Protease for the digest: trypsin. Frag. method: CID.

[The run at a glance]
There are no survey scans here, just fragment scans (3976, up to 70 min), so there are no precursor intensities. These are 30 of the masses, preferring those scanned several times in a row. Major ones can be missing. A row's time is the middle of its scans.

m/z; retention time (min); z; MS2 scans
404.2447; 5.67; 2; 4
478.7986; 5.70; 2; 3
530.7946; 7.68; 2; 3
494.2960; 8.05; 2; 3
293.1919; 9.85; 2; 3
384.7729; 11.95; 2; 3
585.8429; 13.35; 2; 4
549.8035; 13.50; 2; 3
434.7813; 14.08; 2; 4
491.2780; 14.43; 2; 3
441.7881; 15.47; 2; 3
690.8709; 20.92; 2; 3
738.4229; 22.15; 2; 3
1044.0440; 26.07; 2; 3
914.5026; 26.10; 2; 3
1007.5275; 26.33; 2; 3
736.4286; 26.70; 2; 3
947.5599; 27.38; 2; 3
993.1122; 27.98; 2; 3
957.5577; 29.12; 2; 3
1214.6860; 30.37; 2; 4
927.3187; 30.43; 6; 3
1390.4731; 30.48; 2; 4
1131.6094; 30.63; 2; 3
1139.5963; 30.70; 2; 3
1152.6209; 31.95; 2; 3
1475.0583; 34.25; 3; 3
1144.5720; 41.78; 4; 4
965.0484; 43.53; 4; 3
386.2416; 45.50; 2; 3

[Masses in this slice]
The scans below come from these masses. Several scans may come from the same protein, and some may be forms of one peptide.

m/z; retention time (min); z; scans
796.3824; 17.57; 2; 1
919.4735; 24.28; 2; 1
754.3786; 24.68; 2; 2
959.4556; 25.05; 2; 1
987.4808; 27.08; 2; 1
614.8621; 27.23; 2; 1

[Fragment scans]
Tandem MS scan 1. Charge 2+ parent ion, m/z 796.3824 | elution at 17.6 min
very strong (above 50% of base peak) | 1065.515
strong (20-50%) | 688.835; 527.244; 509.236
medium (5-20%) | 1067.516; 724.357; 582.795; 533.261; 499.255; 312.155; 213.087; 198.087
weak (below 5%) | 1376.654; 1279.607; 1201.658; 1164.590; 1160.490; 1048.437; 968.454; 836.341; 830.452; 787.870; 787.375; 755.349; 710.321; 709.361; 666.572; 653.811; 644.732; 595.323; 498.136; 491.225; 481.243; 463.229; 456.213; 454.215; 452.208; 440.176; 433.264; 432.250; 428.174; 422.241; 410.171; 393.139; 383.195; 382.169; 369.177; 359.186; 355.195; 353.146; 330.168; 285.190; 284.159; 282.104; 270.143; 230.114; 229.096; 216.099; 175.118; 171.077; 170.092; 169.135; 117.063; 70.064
Labelled peaks:
m/z 175.118: y1 +R
m/z 432.250: y4 +GSL
m/z 595.323: y5 +Y
m/z 709.361: y6 +N
m/z 968.454: y8 +MQ
m/z 1065.515: y9 +P
m/z 533.261: y9++
m/z 1164.590: y10 +V
m/z 582.795: y10++
m/z 1279.607: y11 +D
m/z 1376.654: y12 +P
m/z 688.835: y12++
m/z 724.357: y13++ +A
m/z 216.099: b3 +GSA
m/z 428.174: b5 +PD
m/z 527.244: b6 +V
m/z 755.349: b8 +PM
m/z 1160.490: b11 +QNY
m/z 198.087: b3-H2O
m/z 410.171: b5-H2O
m/z 509.236: b6-H2O
m/z 787.375: parent-H2O++
m/z 787.870: parent-NH3++
m/z 213.087: PD internal
m/z 312.155: PDV internal
m/z 383.195: APDV internal
m/z 70.064: immonium P
Matches:
#1 GSAPDVPMQNYGSLR 99%

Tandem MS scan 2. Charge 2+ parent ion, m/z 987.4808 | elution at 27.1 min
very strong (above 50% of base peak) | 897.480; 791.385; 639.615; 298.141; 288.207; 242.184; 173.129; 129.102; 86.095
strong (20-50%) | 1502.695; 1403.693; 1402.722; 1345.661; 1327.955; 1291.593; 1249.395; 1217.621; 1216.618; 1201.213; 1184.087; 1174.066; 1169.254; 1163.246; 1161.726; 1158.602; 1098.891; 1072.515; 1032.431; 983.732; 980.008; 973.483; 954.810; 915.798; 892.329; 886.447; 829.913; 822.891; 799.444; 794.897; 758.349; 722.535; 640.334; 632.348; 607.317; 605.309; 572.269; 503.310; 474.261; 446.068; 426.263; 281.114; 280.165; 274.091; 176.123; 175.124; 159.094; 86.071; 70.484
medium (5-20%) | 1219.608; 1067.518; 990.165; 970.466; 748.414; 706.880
Labelled peaks:
m/z 288.207: y2 +LR
m/z 605.309: y5 +MGE
m/z 791.385: y6 +W
m/z 1216.618: y10
m/z 829.913: y14++
m/z 886.447: y15++ +I
m/z 572.269: b6
m/z 758.349: b7 +W
m/z 298.141: b3-H2O
m/z 86.095: immonium L/I
m/z 159.094: immonium W
m/z 1217.621: y10 13C
Matches:
#1 N[+0.9840]SIAGQWTQPVWMGELR 70%

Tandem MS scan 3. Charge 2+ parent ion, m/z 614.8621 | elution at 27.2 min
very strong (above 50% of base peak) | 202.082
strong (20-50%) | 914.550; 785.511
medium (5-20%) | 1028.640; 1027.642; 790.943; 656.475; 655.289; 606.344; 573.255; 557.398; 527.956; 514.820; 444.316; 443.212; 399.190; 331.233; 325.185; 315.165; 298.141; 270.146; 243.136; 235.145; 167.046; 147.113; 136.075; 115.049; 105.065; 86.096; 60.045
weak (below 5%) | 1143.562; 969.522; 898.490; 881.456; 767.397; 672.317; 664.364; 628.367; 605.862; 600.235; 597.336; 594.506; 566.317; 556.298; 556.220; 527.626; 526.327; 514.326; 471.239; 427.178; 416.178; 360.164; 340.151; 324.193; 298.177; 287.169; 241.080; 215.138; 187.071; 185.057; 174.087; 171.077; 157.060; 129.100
Labelled peaks:
m/z 147.113: y1 +K
m/z 331.233: y3 +AL
m/z 444.316: y4 +L
m/z 557.398: y5 +L
m/z 656.475: y6 +V
m/z 785.511: y7 +E
m/z 914.550: y8 +E
m/z 1027.642: y9 +I
m/z 514.326: y9++
m/z 202.082: b2 +SN
m/z 315.165: b3 +I
m/z 573.255: b5 +EE
m/z 672.317: b6 +V
m/z 898.490: b8 +LL
m/z 969.522: b9 +A
m/z 185.057: b2-NH3
m/z 298.141: b3-NH3
m/z 427.178: b4-NH3
m/z 556.220: b5-NH3
m/z 655.289: b6-NH3
m/z 767.397: b7-H2O
m/z 881.456: b8-NH3
m/z 60.045: a1
m/z 174.087: a2
m/z 287.169: a3
m/z 605.862: parent-H2O++
m/z 606.344: parent-NH3++
m/z 215.138: IE-CO internal
m/z 243.136: IE internal
m/z 86.096: immonium L/I
m/z 1028.640: y9 13C
Matches:
#1 SNIEEVLLALK 99%

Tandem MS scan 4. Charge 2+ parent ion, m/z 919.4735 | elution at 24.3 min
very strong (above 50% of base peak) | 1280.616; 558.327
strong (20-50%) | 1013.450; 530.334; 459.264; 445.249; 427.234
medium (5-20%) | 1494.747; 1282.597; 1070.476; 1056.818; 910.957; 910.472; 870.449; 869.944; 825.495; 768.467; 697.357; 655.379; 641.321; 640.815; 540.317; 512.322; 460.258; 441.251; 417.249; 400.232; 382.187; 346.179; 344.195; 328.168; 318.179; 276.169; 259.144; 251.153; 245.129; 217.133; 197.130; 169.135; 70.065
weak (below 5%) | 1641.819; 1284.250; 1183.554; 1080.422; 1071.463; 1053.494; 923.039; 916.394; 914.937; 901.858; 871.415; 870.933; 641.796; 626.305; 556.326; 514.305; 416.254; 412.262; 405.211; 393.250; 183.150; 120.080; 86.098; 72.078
Labelled peaks:
m/z 276.169: y2 +TR
m/z 405.211: y3 +E
m/z 916.394: y8
m/z 1013.450: y9 +P
m/z 1070.476: y10 +G
m/z 1183.554: y11 +L
m/z 1280.616: y12 +P
m/z 640.815: y12++
m/z 697.357: y13++ +L
m/z 1494.747: y14 +T
m/z 1641.819: y15 +F
m/z 869.944: y16++ +P
m/z 197.130: b2 +VP
m/z 344.195: b3 +F
m/z 445.249: b4 +T
m/z 558.327: b5 +L
m/z 655.379: b6 +P
m/z 768.467: b7 +L
m/z 825.495: b8 +G
m/z 259.144: y2-NH3
m/z 427.234: b4-H2O
m/z 540.317: b5-H2O
m/z 169.135: a2
m/z 417.249: a4
m/z 530.334: a5
m/z 910.472: parent-H2O++
m/z 910.957: parent-NH3++
m/z 217.133: PF-CO internal
m/z 245.129: PF internal
m/z 328.168: PFT-H2O internal
m/z 346.179: PFT internal
m/z 459.264: PFTL internal
m/z 70.065: immonium P
m/z 72.078: immonium V
m/z 86.098: immonium L/I
m/z 120.080: immonium F
m/z 641.321: y12++ 13C
m/z 870.449: y16++ 13C
Matches:
#1 VPFTLPLGPSSSSYETR 99%

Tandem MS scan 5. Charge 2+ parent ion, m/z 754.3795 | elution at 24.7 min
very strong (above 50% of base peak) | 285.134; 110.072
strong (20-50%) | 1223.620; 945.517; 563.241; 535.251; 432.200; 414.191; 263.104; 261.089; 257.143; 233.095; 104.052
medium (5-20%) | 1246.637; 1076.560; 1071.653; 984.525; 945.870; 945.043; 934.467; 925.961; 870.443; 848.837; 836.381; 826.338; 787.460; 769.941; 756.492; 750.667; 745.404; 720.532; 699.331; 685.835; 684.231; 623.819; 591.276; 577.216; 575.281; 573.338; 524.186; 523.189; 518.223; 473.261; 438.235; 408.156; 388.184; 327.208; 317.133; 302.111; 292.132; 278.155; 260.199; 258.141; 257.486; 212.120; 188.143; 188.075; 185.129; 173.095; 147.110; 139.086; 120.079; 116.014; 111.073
Labelled peaks:
m/z 147.110: y1 +K
m/z 1076.560: y8
m/z 1223.620: y9 +F
m/z 685.835: y10++ +F
m/z 285.134: b2 +HF
m/z 432.200: b3 +F
m/z 414.191: b3-H2O
m/z 257.143: a2
m/z 110.072: immonium H
m/z 120.079: immonium F
Matches:
#1 HFFRTRDNWTK 65%

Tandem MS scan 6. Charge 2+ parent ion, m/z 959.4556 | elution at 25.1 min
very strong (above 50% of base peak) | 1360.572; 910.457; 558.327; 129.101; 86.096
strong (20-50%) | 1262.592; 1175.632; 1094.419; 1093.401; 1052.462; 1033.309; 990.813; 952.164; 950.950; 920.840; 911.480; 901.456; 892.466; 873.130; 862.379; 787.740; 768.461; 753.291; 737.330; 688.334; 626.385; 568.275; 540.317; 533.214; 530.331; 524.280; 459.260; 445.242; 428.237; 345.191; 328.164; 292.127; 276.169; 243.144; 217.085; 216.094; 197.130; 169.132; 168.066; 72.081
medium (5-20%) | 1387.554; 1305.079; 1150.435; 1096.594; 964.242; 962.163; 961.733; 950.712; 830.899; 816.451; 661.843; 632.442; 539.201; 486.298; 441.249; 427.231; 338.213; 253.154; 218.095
Labelled peaks:
m/z 276.169: y2 +TR
m/z 568.275: y4 +YE
m/z 1093.401: y9
m/z 1150.435: y10 +G
m/z 1360.572: y12 +PL
m/z 737.330: y13++ +L
m/z 197.130: b2 +VP
m/z 445.242: b4 +FT
m/z 558.327: b5 +L
m/z 768.461: b7 +PL
m/z 1096.594: b11
m/z 1052.462: y10-H3PO4
m/z 1262.592: y12-H3PO4
m/z 688.334: y13-H3PO4++
m/z 427.231: b4-H2O
m/z 540.317: b5-H2O
m/z 169.132: a2
m/z 530.331: a5
m/z 910.457: parent-H3PO4++
m/z 950.950: parent-NH3++
m/z 459.260: PFTL internal
m/z 72.081: immonium V
m/z 86.096: immonium L/I
Matches:
#1 VPFTLPLGPSSSS[+79.9663]YETR 40%
#2 VPFTLPLGPSS[+79.9663]SSYETR 20%
#3 VPFTLPLGPSSS[+79.9663]SYETR 20%
#4 VPFTLPLGPS[+79.9663]SSSYETR 15%

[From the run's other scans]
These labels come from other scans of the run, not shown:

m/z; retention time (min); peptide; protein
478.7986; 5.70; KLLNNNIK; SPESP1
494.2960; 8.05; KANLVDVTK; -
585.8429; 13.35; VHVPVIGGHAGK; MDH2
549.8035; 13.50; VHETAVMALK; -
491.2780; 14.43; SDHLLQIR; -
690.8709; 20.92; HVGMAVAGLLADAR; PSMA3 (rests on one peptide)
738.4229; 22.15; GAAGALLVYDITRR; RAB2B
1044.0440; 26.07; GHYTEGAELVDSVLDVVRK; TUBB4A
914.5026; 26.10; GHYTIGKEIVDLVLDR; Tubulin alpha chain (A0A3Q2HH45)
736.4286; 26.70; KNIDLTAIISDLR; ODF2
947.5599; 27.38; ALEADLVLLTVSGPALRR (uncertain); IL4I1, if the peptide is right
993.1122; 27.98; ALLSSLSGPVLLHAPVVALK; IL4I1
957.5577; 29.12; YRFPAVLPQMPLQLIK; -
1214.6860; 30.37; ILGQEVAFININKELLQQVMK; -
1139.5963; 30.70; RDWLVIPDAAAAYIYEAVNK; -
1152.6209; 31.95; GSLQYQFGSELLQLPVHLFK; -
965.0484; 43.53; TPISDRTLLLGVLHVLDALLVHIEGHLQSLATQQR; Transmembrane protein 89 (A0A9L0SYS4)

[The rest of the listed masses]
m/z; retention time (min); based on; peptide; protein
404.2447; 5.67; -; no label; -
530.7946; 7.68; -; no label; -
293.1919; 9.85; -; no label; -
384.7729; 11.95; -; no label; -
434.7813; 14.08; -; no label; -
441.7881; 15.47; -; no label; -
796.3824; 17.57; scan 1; GSAPDVPMQNYGSLR; -
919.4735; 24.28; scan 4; VPFTLPLGPSSSSYETR; -
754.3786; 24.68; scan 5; HFFRTRDNWTK (uncertain); -
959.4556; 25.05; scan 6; VPFTLPLGPSSSS[+79.9663]YETR (site uncertain); -
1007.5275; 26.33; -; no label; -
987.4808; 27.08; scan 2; N[+0.9840]SIAGQWTQPVWMGELR (uncertain); -
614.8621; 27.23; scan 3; SNIEEVLLALK; -
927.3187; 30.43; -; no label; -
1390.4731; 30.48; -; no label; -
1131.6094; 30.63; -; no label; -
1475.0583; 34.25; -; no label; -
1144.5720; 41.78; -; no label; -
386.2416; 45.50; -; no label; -